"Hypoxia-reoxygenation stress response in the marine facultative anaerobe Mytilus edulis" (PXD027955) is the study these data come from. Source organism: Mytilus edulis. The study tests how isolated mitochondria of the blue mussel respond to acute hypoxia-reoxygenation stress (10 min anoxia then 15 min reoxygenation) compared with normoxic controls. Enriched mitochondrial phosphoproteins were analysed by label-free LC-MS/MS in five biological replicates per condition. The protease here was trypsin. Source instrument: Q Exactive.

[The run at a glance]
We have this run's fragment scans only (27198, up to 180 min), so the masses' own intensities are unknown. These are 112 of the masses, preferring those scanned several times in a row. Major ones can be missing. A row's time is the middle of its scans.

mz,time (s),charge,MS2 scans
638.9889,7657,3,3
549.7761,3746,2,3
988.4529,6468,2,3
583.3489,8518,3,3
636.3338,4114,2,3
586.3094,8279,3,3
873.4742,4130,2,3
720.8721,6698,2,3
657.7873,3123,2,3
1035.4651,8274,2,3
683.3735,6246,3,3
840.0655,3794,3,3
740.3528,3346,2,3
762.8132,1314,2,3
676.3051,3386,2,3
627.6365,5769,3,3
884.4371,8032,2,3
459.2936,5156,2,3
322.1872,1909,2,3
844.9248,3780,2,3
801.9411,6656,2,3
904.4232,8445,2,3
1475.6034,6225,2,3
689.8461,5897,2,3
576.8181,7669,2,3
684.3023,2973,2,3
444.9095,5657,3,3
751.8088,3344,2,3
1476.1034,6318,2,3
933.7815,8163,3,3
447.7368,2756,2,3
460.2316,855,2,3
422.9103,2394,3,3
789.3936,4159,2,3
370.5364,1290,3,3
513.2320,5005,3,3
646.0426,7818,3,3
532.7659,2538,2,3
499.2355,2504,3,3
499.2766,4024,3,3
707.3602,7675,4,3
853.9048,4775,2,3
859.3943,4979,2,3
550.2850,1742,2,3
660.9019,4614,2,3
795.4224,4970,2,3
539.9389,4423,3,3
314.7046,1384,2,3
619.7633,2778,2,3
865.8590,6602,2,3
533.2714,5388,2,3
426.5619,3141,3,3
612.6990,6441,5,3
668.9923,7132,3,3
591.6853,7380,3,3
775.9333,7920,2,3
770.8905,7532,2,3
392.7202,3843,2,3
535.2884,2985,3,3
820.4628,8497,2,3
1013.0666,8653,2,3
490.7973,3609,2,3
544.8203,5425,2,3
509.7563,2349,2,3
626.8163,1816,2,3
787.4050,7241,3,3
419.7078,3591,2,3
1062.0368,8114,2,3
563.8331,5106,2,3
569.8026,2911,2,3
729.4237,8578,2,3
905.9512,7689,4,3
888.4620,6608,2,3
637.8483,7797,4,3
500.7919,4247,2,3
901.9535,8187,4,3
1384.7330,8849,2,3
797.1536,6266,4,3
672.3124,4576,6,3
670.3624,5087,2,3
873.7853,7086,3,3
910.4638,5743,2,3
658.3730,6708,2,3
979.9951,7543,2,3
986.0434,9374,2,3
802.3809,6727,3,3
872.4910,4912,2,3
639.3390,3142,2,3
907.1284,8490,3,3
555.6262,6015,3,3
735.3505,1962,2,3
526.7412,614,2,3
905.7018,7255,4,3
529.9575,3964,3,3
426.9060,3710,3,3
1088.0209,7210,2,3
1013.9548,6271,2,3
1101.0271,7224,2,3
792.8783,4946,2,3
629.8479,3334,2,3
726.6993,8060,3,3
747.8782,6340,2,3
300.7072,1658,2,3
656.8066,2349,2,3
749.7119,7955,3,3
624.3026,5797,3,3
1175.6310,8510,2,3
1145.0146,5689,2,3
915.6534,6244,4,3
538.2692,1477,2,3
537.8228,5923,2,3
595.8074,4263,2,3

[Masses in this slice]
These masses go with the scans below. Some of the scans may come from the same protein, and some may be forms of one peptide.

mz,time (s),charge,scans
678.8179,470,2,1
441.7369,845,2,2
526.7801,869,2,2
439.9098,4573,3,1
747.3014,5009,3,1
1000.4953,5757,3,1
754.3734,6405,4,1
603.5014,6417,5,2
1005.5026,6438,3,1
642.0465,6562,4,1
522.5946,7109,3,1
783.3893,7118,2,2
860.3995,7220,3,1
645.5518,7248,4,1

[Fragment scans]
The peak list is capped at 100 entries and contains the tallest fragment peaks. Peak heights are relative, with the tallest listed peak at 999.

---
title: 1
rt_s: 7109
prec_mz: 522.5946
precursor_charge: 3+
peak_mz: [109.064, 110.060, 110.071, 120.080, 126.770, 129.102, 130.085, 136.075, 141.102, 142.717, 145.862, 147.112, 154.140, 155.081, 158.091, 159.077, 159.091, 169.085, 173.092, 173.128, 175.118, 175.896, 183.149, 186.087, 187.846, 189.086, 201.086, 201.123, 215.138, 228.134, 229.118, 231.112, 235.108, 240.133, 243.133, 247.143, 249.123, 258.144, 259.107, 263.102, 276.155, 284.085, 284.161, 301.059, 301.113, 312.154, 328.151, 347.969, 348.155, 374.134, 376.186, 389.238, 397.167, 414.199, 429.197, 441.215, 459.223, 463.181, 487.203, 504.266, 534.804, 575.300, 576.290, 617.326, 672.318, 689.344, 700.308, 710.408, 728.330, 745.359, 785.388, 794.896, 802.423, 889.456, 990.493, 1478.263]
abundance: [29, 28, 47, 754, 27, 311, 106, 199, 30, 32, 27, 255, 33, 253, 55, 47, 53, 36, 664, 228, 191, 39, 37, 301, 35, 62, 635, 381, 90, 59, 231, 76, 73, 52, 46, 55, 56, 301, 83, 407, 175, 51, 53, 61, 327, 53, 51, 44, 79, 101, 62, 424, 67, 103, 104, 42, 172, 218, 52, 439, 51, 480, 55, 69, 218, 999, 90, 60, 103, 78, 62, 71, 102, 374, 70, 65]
Top hit: AEFDLTSLNADLEK, 99%
Protein: Heavy metal-binding protein HIP (P83425)
Fragment ions:
ion	m/z
immonium F	120.080
y1-H2O	129.102
y1-NH3	130.085
y1	147.112
internal NA-CO	158.091
a2	173.092
internal SL-CO	173.128
internal NA	186.087
internal TS	189.086
b2	201.086
internal SL	201.123
internal LT	215.138
internal LN	228.134
internal DL	229.118
internal FD-CO	235.108
internal LE	243.133
y2-H2O	258.144
internal FD	263.102
y2	276.155
internal NAD	301.113
b3	348.155
internal FDL	376.186
y3	389.238
internal LNAD	414.199
internal ADLE	429.197
b4	463.181
y4	504.266
y5	575.300
y6-NH3	672.318
y6	689.344
y7	802.423
y8	889.456

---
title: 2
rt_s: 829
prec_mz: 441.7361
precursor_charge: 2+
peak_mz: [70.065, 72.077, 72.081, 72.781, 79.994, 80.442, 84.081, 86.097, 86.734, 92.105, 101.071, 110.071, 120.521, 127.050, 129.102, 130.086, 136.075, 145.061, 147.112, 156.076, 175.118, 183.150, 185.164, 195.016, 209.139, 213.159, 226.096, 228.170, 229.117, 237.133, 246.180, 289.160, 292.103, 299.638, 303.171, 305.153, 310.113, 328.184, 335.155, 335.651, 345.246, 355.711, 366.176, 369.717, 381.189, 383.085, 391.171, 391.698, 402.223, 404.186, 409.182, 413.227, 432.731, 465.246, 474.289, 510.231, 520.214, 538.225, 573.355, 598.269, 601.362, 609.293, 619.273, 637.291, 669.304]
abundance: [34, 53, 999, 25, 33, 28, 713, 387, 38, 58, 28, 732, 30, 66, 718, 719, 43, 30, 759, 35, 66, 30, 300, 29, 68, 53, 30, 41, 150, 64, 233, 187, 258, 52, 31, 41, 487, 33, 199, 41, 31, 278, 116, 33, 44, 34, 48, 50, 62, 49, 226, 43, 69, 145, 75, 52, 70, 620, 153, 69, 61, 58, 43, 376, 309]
Top hit: GDHVEVVK, 99%
Protein: Heavy metal-binding protein HIP (P83425)
Fragment ions:
ion	m/z
immonium V	72.081
immonium K-NH3	84.081
immonium H	110.071
y1-H2O	129.102
y1-NH3	130.086
a2	145.061
y1	147.112
internal HV-CO	209.139
y2-H2O	228.170
internal VE	229.117
internal HV	237.133
y2	246.180
b3-H2O	292.103
b3	310.113
internal VEV	328.184
y3	345.246
y6(2+)	355.711
internal HVE	366.176
a4	381.189
b4-H2O	391.171
b4	409.182
y7(2+)	413.227
prec-H2O(2+)	432.731
internal HVEV	465.246
y4	474.289
a5	510.231
b5-H2O	520.214
b5	538.225
y5	573.355
a6	609.293
b6-H2O	619.273
b6	637.291

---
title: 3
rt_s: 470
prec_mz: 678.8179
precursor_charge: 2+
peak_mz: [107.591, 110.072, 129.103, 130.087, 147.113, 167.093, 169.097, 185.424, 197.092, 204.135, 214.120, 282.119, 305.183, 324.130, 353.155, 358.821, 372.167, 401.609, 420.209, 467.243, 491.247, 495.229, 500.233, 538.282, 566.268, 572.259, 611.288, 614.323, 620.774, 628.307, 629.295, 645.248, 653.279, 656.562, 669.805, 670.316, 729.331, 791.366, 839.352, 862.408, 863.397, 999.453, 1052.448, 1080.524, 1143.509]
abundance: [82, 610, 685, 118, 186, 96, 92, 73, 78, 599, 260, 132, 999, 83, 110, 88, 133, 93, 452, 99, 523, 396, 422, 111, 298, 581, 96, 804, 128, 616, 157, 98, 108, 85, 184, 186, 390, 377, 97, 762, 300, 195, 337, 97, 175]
Top hit: VNSGHAYHADTGK, 99%
Protein: a variant or close relative of Heavy metal-binding protein HIP (P83425)
Fragment ions:
ion	m/z
immonium H	110.072
y1-H2O	129.103
y1-NH3	130.087
y1	147.113
b2-NH3	197.092
y2	204.135
b2	214.120
internal SGH	282.119
y3	305.183
internal HAD	324.130
internal SGHA	353.155
internal HAY	372.167
y4	420.209
y5	491.247
b5	495.229
y9(2+)	500.233
b6	566.268
y11(2+)	572.259
y6-NH3	611.288
y12-NH3(2+)	620.774
y6	628.307
y12(2+)	629.295
prec-H2O(2+)	669.805
prec-NH3(2+)	670.316
b7	729.331
y7	791.366
y8	862.408
y9	999.453
b10	1052.448
y11	1143.509

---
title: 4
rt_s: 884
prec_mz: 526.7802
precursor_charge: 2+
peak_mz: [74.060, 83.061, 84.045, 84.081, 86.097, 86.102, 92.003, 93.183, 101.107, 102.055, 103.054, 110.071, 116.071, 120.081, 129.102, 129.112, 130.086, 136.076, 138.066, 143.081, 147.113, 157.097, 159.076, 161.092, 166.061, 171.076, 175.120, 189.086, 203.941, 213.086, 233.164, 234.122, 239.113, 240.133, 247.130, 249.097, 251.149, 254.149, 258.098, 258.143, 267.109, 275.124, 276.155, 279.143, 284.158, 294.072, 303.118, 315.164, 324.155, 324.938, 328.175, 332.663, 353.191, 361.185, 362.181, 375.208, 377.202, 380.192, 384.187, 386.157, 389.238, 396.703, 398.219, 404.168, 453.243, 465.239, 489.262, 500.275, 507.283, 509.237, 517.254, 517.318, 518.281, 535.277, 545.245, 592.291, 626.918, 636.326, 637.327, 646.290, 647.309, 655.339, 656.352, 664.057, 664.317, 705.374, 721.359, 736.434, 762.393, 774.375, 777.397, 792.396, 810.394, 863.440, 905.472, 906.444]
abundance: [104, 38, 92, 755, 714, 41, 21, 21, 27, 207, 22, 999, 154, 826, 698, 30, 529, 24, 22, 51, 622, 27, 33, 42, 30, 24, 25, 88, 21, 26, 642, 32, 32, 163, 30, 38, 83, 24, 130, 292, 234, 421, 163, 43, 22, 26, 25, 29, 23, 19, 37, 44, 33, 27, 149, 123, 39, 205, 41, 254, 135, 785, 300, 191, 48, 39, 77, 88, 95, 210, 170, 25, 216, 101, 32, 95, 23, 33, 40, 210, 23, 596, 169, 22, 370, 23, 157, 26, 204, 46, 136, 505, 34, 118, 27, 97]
Top hit: FIHHEIEK, 99%
Protein: Heavy metal-binding protein HIP (P83425)
Fragment ions:
ion	m/z
immonium E-H2O	84.045
immonium K-NH3	84.081
immonium L/I	86.097
immonium K	101.107
immonium E	102.055
immonium H	110.071
immonium F	120.081
y1-H2O	129.102
y1-NH3	130.086
y1	147.113
a2	233.164
internal HE-CO	239.113
internal HH-CO	247.130
internal HE-H2O	249.097
internal IH	251.149
y2-H2O	258.143
internal HE	267.109
internal HH	275.124
y2	276.155
y5(2+)	328.175
b5(2+)	332.663
internal HEI-H2O	362.181
internal HEI	380.192
internal HHE-H2O	386.157
y3	389.238
y6(2+)	396.703
b3	398.219
internal HHE	404.168
y7(2+)	453.243
y4-H2O	500.275
a4	507.283
internal HEIE	509.237
internal IHHE	517.254
y4	518.281
b4	535.277
a5	636.326
y5-H2O	637.327
y5	655.339
b5	664.317
b6	777.397
y6	792.396
y7	905.472
b7	906.444

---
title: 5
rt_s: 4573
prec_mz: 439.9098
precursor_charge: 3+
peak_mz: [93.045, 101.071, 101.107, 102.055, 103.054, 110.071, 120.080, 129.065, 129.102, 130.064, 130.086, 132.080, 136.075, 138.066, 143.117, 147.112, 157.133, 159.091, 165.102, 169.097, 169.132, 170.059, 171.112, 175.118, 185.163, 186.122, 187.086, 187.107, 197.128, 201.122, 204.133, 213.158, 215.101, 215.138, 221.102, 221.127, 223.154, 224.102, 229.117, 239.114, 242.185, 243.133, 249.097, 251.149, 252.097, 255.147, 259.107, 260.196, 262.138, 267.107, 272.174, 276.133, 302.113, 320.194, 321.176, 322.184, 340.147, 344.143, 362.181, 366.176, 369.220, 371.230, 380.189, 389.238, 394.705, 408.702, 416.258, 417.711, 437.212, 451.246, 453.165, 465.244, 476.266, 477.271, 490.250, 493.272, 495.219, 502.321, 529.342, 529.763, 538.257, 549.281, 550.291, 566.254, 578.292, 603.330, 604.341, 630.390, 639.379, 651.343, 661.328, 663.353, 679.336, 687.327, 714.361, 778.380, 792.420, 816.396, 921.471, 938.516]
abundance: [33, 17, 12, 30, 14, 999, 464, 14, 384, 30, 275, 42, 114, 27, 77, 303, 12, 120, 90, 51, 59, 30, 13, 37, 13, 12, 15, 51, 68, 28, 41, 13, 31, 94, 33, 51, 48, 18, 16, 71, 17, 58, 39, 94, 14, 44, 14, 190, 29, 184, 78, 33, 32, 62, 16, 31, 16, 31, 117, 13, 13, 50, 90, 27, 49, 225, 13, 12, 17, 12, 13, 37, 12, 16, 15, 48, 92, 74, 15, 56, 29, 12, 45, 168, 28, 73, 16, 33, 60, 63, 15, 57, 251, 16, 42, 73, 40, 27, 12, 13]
Top hit: HEIDALHLEIK, 99%
Protein: Heavy metal-binding protein HIP (P83425)
Fragment ions:
ion	m/z
immonium K	101.107
immonium E	102.055
immonium H	110.071
y1-H2O	129.102
y1-NH3	130.086
y1	147.112
internal ID-CO	201.122
internal EI-CO	215.138
internal LH-CO	223.154
internal ID	229.117
a2	239.114
y2-H2O	242.185
internal EI	243.133
b2-H2O	249.097
internal LH	251.149
y2	260.196
b2	267.107
y5(2+)	320.194
internal ALH	322.184
b3-H2O	362.181
y3-H2O	371.230
b3	380.189
y3	389.238
b7(2+)	408.702
internal DALH	437.212
b8(2+)	465.244
internal LHLE	493.272
b4	495.219
y4	502.321
b9(2+)	529.763
a5	538.257
b5	566.254
y5	639.379
a6	651.343
b6-H2O	661.328
b6	679.336
b7	816.396

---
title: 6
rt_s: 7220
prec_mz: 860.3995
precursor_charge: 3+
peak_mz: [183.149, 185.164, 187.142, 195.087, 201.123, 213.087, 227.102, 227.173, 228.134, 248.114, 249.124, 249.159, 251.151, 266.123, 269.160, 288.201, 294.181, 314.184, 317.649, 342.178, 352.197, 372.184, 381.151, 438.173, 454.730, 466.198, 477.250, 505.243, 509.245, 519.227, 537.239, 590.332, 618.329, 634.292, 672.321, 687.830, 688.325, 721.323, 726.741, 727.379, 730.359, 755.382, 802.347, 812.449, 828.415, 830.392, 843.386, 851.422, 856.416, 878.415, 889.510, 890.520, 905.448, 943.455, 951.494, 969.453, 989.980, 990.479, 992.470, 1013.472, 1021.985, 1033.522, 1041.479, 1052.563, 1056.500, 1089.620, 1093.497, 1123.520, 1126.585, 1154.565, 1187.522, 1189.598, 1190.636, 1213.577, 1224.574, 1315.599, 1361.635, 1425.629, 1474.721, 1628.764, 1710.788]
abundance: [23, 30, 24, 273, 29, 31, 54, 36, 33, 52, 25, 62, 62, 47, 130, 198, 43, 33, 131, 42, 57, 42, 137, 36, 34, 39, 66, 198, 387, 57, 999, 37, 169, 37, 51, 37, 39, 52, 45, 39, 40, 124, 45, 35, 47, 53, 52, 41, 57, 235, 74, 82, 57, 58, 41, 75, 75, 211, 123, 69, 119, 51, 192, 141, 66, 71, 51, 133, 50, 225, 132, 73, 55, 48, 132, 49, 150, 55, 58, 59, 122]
Top hit: HGADGVPPFYIHTMSTFTGFM[+15.9949]LH, 98%
Protein: Heavy metal-binding protein HIP (P83425)
Fragment ions:
ion	m/z
b2	195.087
b3-H2O	248.114
internal TF	249.124
y2-H2O	251.151
b3	266.123
y2	269.160
internal VPP	294.181
b7(2+)	317.649
y3-CH4SO	352.197
b4	381.151
b5	438.173
internal PPFY	505.243
a6	509.245
b6-H2O	519.227
b6	537.239
internal PPFYI	618.329
b7	634.292
b13-H2O(2+)	687.830
b13-H2O(2+)+i	688.325
y6	721.323
internal PPFYIH	755.382
b9	878.415
y8-CH4SO	905.448
y8	969.453
y17-CH4SO(2+)	989.980
y17(2+)	1021.985
b10	1041.479
y9	1056.500
y10-CH4SO	1123.520
b11	1154.565
y10	1187.522
y11-CH4SO	1224.574
y12-CH4SO	1361.635
y12	1425.629
y13-CH4SO	1474.721

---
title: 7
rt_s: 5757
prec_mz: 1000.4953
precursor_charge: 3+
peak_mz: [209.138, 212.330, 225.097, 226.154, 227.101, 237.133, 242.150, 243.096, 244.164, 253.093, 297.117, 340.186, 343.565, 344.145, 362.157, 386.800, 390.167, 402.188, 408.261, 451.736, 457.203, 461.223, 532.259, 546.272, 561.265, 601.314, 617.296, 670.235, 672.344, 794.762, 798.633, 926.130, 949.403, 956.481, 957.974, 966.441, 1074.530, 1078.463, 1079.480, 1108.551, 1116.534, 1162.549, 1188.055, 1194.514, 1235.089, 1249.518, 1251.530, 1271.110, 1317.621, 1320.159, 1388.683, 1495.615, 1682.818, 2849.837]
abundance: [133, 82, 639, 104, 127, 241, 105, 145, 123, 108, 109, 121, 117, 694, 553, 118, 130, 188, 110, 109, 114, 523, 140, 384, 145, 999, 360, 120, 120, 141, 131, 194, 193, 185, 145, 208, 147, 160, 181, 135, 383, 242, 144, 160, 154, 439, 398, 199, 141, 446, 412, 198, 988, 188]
Top hit: SHHVAFSAELTHPIENLGAEEIAHFDK, 90%
Protein: Heavy metal-binding protein HIP (P83425)
Fragment ions:
ion	m/z
internal HV-CO	209.138
b2	225.097
internal HV	237.133
internal LGA	242.150
internal PIE	340.186
b3-H2O	344.145
b3	362.157
b4	461.223
b5	532.259
y4	546.272
y5	617.296
y12(2+)	672.344
b9	966.441
y20-H2O(2+)	1108.551
y10	1116.534
b11-H2O	1162.549
b12	1317.621
y15	1682.818

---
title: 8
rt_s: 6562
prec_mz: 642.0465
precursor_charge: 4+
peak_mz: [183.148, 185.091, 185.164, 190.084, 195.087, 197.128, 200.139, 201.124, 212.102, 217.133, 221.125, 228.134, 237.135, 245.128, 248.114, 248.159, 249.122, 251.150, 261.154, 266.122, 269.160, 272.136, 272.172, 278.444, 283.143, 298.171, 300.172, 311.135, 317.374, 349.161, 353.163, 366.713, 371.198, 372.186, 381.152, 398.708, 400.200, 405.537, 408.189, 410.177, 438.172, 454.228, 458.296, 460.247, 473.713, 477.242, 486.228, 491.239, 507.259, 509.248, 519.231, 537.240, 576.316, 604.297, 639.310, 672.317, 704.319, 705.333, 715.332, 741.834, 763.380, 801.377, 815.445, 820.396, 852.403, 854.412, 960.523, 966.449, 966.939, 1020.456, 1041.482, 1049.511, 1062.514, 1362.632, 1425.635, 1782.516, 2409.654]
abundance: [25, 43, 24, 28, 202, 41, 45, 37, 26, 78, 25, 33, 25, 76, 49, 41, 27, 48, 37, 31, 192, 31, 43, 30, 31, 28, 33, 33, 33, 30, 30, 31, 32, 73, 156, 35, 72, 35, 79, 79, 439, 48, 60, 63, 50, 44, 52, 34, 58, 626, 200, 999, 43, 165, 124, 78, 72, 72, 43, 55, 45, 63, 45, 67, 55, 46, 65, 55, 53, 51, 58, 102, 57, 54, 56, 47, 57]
Top hit: HGADGVPPFYIHTMSTFTGFMLH at M+2, 90%
Protein: Heavy metal-binding protein HIP (P83425)
Fragment ions:
ion	m/z
b2	195.087
internal VP	197.128
internal PF-CO	217.133
internal PF	245.128
b3-H2O	248.114
internal TF	249.122
y2-H2O	251.150
b3	266.122
y2	269.160
b4	381.152
y3	400.200
internal PFY	408.189
a5	410.177
b5	438.172
a6	509.248
b6-H2O	519.231
b6	537.240
y6	705.333
y7	852.403
b10	1041.482

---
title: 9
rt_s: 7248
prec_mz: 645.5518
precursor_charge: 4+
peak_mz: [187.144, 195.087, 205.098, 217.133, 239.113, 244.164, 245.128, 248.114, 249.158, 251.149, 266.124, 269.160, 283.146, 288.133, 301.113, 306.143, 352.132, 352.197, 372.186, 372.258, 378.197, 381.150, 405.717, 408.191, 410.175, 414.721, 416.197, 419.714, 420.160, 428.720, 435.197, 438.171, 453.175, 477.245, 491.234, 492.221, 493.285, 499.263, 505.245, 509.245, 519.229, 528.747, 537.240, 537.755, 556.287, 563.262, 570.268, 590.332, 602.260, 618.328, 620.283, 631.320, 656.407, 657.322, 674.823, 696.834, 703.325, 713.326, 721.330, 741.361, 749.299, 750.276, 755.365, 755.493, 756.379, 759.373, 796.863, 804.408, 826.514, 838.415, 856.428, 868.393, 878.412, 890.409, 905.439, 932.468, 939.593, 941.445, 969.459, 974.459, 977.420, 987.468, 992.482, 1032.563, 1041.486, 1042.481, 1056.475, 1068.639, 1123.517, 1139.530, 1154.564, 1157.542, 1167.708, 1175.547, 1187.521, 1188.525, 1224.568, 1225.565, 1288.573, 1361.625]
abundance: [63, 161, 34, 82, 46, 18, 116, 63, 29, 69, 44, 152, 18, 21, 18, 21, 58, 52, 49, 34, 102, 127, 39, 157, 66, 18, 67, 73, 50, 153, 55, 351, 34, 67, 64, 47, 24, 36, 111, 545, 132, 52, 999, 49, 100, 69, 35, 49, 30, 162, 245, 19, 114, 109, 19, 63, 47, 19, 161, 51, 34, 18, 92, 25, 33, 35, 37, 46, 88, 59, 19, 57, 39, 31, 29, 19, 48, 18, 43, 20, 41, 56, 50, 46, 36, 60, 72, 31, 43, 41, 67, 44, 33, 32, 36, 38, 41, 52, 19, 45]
Same neutral mass as scan 6, at another charge and at about the same time. The peaks in common include scan 6's b6, b9, b10, b11, y2, y6, y8 and y10.
Top hit: HGADGVPPFYIHTMSTFTGFM[+15.9949]LH, 99%
Protein: Heavy metal-binding protein HIP (P83425)
Fragment ions:
ion	m/z
b2	195.087
internal GF	205.098
internal PF-CO	217.133
internal HT	239.113
internal PF	245.128
b3-H2O	248.114
y2-H2O	251.149
b3	266.124
y2	269.160
internal FTG-H2O	288.133
internal GADG	301.113
internal FTG	306.143
internal GFM[+15.9949]	352.132
y3-CH4SO	352.197
b4	381.150
internal PFY	408.191
a5	410.175
y3	416.197
b5-H2O	420.160
b5	438.171
internal TGFM[+15.9949]	453.175
y4-CH4SO	499.263
internal PPFY	505.245
a6	509.245
b6-H2O	519.229
y9(2+)	528.747
b6	537.240
y5-CH4SO	556.287
y4	563.262
internal PPFYI	618.328
y5	620.283
b13(2+)	696.834
y6-H2O	703.325
y12(2+)	713.326
y6	721.330
b15-H2O(2+)	796.863
y7	868.393
b9	878.412
y8	969.459
y9-CH4SO	992.482
b10	1041.486
y9	1056.475
y10-CH4SO	1123.517
b11	1154.564
y20(2+)	1157.542
y10	1187.521
y10+i	1188.525
y11-CH4SO	1224.568
y11-CH4SO+i	1225.565
y11	1288.573
y12-CH4SO	1361.625

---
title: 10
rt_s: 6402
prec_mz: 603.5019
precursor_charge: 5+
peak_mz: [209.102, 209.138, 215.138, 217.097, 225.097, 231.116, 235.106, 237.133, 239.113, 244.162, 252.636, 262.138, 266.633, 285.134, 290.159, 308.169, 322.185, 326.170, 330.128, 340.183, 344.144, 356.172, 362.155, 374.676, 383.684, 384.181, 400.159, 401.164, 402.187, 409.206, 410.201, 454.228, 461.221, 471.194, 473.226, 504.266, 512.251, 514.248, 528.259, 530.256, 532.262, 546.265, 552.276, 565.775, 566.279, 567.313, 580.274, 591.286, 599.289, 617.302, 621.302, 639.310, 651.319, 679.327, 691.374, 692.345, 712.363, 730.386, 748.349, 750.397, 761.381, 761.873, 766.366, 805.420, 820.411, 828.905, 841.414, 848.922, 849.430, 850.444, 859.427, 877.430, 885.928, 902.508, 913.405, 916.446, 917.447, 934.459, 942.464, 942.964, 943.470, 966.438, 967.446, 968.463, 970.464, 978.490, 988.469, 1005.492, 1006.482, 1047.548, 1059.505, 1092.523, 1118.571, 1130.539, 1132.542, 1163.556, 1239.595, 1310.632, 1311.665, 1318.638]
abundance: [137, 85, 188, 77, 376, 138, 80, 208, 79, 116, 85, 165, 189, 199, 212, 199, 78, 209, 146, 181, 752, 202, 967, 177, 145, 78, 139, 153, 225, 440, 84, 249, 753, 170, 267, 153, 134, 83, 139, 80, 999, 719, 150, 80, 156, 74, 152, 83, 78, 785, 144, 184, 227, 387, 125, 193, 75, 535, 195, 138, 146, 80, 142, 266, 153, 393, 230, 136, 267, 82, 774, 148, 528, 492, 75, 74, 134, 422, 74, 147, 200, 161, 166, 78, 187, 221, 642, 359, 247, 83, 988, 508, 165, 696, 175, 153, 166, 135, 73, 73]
Top hit: SHHVAFSAELTHPIENIAAEEIAHFDK, 99%
Protein: a variant or close relative of Heavy metal-binding protein HIP (P83425)
Fragment ions:
ion	m/z
internal AH	209.102
internal HV-CO	209.138
internal LT	215.138
internal FS-H2O	217.097
b2	225.097
b4(2+)	231.116
internal FS	235.106
internal HV	237.133
internal TH	239.113
y2	262.138
b5(2+)	266.633
internal HF	285.134
internal HVA	308.169
internal IAH	322.185
internal AEE	330.128
internal PIE	340.183
b3-H2O	344.144
internal AHF	356.172
b3	362.155
b7-H2O(2+)	374.676
b7(2+)	383.684
internal HFD	400.159
internal AAEE	401.164
y3	409.206
b8-H2O(2+)	410.201
internal PIEN	454.228
b4	461.221
internal AHFD	471.194
a5	504.266
b5-H2O	514.248
y4-H2O	528.259
y9(2+)	530.256
b5	532.262
y4	546.265
y10(2+)	565.775
internal PIENI	567.313
y5-H2O	599.289
y5	617.302
b6	679.327
y6	730.386
b7-H2O	748.349
b7	766.366
b15(2+)	828.905
y7-H2O	841.414
y15(2+)	848.922
y15(2+)+i	849.430
y7	859.427
b16(2+)	885.928
y16(2+)	917.447
b17(2+)	942.464
b17(2+)+i	942.964
b17(2+)+2i	943.470
b9	966.438
b9+i	967.446
y8-H2O	970.464
y8	988.469
y9	1059.505
y10	1130.539

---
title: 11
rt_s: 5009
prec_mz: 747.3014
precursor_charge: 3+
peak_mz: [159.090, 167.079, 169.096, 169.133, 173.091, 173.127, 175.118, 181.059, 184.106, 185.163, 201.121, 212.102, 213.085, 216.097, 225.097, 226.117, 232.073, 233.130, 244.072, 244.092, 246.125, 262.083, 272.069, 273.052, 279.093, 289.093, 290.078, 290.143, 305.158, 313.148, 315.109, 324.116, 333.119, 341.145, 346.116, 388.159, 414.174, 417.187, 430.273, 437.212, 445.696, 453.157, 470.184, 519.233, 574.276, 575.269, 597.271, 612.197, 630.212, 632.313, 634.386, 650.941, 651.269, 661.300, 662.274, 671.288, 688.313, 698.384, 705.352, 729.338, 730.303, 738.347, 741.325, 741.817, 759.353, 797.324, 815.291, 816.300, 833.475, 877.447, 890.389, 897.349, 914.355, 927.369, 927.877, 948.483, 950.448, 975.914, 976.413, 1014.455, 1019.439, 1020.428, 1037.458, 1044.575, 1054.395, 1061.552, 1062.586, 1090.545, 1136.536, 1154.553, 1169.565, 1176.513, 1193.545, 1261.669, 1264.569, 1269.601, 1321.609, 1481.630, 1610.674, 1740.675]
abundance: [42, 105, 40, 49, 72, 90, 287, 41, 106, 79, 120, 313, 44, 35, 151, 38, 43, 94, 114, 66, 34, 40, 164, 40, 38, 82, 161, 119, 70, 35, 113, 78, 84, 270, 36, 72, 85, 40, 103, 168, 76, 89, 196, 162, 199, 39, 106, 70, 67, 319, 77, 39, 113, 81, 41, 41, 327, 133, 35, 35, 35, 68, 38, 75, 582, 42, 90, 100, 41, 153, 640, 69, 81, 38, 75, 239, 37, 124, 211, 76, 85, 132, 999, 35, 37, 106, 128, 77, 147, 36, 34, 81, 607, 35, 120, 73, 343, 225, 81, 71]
Top hit: EC[+57.0215]PNEEC[+57.0215]GAGVFMANHFDR, 99%
Protein: Ubiquitin-ribosomal protein eS31 fusion protein (MEDL_64938, A0A8S3VEA7)
Fragment ions:
ion	m/z
y1	175.118
internal PN-CO	184.106
internal PN	212.102
internal NE-CO	216.097
internal NE	244.092
a2	262.083
b2-H2O	272.069
internal C[+57.0215]GA	289.093
b2	290.078
y2	290.143
internal PNE	341.145
internal C[+57.0215]GAG	346.116
y3	437.212
y7(2+)	445.696
internal PNEE	470.184
y8(2+)	519.233
y4	574.276
y10(2+)	597.271
b5-H2O	612.197
b5	630.212
y17(3+)	650.941
y12(2+)	661.300
y5-NH3	671.288
y5	688.313
y13(2+)	741.325
y6	759.353
y14-NH3(2+)	797.324
y7	890.389
y16(2+)	927.369
y16(2+)+i	927.877
y17(2+)	975.914
y17(2+)+i	976.413
y8-H2O	1019.439
y8-NH3	1020.428
y8	1037.458
y9	1136.536
y10-NH3	1176.513
y10	1193.545
y11	1264.569
y12	1321.609
y13	1481.630
y14	1610.674

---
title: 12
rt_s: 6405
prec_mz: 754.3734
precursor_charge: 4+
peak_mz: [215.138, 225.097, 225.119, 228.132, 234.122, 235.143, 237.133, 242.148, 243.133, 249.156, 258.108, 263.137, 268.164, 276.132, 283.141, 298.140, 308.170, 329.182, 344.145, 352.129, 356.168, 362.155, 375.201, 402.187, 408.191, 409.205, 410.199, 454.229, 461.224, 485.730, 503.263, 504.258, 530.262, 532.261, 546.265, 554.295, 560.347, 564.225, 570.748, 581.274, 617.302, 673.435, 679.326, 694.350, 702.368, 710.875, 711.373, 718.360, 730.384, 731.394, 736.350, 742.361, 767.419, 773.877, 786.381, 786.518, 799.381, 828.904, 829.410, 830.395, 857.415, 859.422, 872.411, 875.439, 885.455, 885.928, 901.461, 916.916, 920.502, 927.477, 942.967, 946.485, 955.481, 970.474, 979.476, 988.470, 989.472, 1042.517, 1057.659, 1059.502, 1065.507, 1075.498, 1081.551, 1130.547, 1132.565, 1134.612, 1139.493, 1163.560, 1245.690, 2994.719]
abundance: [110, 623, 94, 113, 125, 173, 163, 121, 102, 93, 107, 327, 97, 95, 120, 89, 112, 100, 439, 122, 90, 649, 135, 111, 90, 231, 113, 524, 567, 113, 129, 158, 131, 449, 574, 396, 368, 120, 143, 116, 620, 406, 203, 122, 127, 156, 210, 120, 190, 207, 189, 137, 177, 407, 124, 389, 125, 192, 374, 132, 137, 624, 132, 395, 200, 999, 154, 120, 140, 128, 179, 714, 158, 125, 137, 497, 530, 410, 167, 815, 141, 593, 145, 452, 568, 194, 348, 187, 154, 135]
Top hit: SHHVAFSAELTHPIENIAAEEIAHFDK at M+1, 90%; alternatively SHHVAFSAELTHPIEN[+0.9840]IAAEEIAHFDK, 5%
Protein: a variant or close relative of Heavy metal-binding protein HIP (P83425)
Fragment ions (best match):
ion	m/z
b2	225.097
internal HVA	308.170
b3-H2O	344.145
internal AHF	356.168
b3	362.155
y3	409.205
b8-H2O(2+)	410.199
internal PIEN	454.229
b4	461.224
y8-H2O(2+)	485.730
y9(2+)	530.262
b5	532.261
y4	546.265
y5	617.302
b6	679.326
y6	730.384
b15(2+)	828.904
b15(2+)+i	829.410
y7	859.422
b16(2+)	885.928
y8	988.470
y8+i	989.472
y9	1059.502
y10	1130.547

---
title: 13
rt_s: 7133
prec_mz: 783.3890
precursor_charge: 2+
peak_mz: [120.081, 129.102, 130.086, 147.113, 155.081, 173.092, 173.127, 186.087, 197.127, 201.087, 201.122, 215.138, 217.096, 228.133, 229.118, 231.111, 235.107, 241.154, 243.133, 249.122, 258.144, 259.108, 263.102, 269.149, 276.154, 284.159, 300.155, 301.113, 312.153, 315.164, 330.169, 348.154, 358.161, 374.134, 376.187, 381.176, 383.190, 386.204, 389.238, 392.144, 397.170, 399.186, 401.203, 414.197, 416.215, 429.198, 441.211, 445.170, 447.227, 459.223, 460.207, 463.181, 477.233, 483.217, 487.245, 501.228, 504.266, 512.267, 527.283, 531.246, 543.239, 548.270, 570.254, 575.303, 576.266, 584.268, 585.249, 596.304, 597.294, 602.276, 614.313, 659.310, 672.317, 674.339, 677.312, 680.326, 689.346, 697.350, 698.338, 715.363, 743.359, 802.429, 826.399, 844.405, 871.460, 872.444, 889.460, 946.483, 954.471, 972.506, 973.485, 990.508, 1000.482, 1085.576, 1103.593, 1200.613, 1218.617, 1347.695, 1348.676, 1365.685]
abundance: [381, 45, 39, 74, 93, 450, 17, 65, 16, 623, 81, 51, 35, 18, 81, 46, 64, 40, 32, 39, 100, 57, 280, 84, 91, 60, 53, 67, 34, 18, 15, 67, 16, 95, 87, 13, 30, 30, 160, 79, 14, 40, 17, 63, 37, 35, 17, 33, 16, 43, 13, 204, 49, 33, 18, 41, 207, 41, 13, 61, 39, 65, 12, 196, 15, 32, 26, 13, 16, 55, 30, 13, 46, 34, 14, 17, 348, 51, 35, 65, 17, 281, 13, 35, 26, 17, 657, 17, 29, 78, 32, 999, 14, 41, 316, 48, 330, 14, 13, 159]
Same neutral mass as scan 1, in a different charge state and at about the same time. Shared peaks include scan 1's y1, y2, y3, y4, y5, y6, y7 and y8.
Top hit: AEFDLTSLNADLEK, 99%
Protein: Heavy metal-binding protein HIP (P83425)
Fragment ions:
ion	m/z
immonium F	120.081
y1-H2O	129.102
y1-NH3	130.086
y1	147.113
a2	173.092
internal SL-CO	173.127
internal NA	186.087
internal LT-H2O	197.127
b2	201.087
internal SL	201.122
internal LT	215.138
internal LN	228.133
internal DL	229.118
internal FD-CO	235.107
internal LE	243.133
y2-H2O	258.144
internal FD	263.102
y2	276.154
internal ADL	300.155
internal NAD	301.113
internal SLN	315.164
b3	348.154
internal DLE	358.161
internal EFD-H2O	374.134
internal FDL	376.187
internal SLNA	386.204
y3	389.238
internal EFD	392.144
internal LNAD	414.197
internal TSLN	416.215
internal ADLE	429.198
b4-H2O	445.170
b4	463.181
internal FDLT	477.233
y4	504.266
a5	548.270
y5	575.303
b5	576.266
y6-NH3	672.317
y12-H2O(2+)	674.339
b6	677.312
y6	689.346
y7	802.429
y8	889.460
y9-H2O	972.506
y9-NH3	973.485
y9	990.508
y10-H2O	1085.576
y10	1103.593
y11-H2O	1200.613
y11	1218.617
y12	1365.685

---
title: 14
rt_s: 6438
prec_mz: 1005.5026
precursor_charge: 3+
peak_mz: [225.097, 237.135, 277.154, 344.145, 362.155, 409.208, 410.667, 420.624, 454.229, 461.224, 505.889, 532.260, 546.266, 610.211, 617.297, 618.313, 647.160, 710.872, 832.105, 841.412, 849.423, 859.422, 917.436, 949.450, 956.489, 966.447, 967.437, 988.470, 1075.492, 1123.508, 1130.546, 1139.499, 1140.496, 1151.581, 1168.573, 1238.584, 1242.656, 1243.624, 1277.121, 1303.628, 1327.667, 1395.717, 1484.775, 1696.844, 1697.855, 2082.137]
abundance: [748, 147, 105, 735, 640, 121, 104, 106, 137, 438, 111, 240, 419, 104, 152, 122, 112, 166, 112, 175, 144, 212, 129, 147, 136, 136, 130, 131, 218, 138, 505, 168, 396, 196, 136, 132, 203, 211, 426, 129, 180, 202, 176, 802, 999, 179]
Top hit: SHHVAFSAELTHPIENIAAEEIAHFDK at M+1, 85%; alternatively SHHVAFSAELTHPIEN[+0.9840]IAAEEIAHFDK, 15%
Protein: a variant or close relative of Heavy metal-binding protein HIP (P83425)
Fragment ions (best match):
ion	m/z
b2	225.097
internal HV	237.135
b3-H2O	344.145
b3	362.155
y3	409.208
internal PIEN	454.229
b4	461.224
b5	532.260
y4	546.266
y5	617.297
y7-H2O	841.412
y7	859.422
b9	966.447
y8	988.470
y10	1130.546
y11	1243.624
y23(2+)	1277.121
y15	1696.844
y15+i	1697.855

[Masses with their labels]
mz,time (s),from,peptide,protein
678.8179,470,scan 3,VNSGHAYHADTGK,a variant or close relative of Heavy metal-binding protein HIP (P83425)
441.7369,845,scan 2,GDHVEVVK,Heavy metal-binding protein HIP (P83425)
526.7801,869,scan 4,FIHHEIEK,Heavy metal-binding protein HIP (P83425)
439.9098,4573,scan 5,HEIDALHLEIK,Heavy metal-binding protein HIP (P83425)
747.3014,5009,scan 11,EC[+57.0215]PNEEC[+57.0215]GAGVFMANHFDR,Ubiquitin-ribosomal protein eS31 fusion protein (A0A8S3VEA7)
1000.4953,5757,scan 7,SHHVAFSAELTHPIENLGAEEIAHFDK,Heavy metal-binding protein HIP (P83425)
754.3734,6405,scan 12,SHHVAFSAELTHPIENIAAEEIAHFDK at M+1,a variant or close relative of Heavy metal-binding protein HIP (P83425)
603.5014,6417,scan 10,SHHVAFSAELTHPIENIAAEEIAHFDK,a variant or close relative of Heavy metal-binding protein HIP (P83425)
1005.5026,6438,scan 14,SHHVAFSAELTHPIENIAAEEIAHFDK at M+1,a variant or close relative of Heavy metal-binding protein HIP (P83425)
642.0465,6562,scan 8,HGADGVPPFYIHTMSTFTGFMLH at M+2,Heavy metal-binding protein HIP (P83425)
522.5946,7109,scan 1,AEFDLTSLNADLEK,Heavy metal-binding protein HIP (P83425)
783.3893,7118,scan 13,AEFDLTSLNADLEK,Heavy metal-binding protein HIP (P83425)
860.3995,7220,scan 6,HGADGVPPFYIHTMSTFTGFM[+15.9949]LH,Heavy metal-binding protein HIP (P83425)
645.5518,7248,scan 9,HGADGVPPFYIHTMSTFTGFM[+15.9949]LH,Heavy metal-binding protein HIP (P83425)

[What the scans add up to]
- Scans 1, 2, 3, 4, 5, 6, 7, 8, 9, 10, 12, 13 and 14: 8 peptides of Heavy metal-binding protein HIP (P83425) or of its close relatives.